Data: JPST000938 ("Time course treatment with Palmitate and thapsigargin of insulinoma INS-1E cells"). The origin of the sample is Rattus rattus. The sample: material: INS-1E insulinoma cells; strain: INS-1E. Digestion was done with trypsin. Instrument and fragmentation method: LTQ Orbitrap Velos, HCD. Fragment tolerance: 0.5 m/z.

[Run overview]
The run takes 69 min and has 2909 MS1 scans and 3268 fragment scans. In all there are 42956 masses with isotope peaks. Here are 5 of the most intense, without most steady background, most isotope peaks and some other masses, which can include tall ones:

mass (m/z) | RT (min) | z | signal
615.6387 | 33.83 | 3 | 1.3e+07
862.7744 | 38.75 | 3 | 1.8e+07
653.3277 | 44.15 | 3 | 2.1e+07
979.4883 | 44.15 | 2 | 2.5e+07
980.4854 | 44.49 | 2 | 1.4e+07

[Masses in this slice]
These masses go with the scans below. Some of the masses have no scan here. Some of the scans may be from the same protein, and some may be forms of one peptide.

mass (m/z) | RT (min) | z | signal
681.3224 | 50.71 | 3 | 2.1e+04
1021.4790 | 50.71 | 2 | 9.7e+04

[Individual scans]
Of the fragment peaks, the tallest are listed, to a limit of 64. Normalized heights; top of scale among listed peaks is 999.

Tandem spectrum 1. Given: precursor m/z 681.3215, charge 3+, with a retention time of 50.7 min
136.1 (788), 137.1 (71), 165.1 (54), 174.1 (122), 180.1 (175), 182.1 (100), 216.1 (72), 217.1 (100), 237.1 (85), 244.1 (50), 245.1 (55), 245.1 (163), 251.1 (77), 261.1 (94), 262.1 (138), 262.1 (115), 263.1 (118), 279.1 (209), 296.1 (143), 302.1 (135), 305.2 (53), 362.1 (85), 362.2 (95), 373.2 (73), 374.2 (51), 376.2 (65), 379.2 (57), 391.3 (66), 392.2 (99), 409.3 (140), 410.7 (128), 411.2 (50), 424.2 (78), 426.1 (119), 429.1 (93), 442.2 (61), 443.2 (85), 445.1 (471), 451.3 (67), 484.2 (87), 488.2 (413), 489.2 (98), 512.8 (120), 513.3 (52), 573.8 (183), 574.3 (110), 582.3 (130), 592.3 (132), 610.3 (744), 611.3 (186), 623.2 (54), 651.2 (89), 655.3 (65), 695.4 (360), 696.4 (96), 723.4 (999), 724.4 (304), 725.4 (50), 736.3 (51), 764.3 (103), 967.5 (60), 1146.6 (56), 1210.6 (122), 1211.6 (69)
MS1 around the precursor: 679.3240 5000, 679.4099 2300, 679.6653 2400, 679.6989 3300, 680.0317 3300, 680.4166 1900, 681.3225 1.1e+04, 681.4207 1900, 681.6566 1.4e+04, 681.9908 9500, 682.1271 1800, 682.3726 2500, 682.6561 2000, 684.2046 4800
Peptide candidates:
1. [Acetyl]-MGPGPAGGGGWGEGAETRLSR	highly likely
Source protein: Pleckstrin homology domain containing O1 (Plekho1, A0ABK0LV96, Rattus norvegicus)
Identified fragments:
262.1	y2
445.1	y8++
174.1	b1
610.3	b7
391.3	b10++
967.5	b11
484.2	b11++
512.8	b12++
1210.6	b14
244.1	y2-H2O
245.1	y2-NH3
736.3	y15-H2O++
592.3	b7-H2O
582.3	a7
611.3	b7 isotope
1211.6	b14 isotope

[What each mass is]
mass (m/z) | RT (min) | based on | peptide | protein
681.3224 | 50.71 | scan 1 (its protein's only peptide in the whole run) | [Acetyl]-MGPGPAGGGGWGEGAETRLSR | Plekho1 (rests on one peptide)
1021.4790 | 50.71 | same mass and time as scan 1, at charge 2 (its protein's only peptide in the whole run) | [Acetyl]-MGPGPAGGGGWGEGAETRLSR | Plekho1 (rests on one peptide)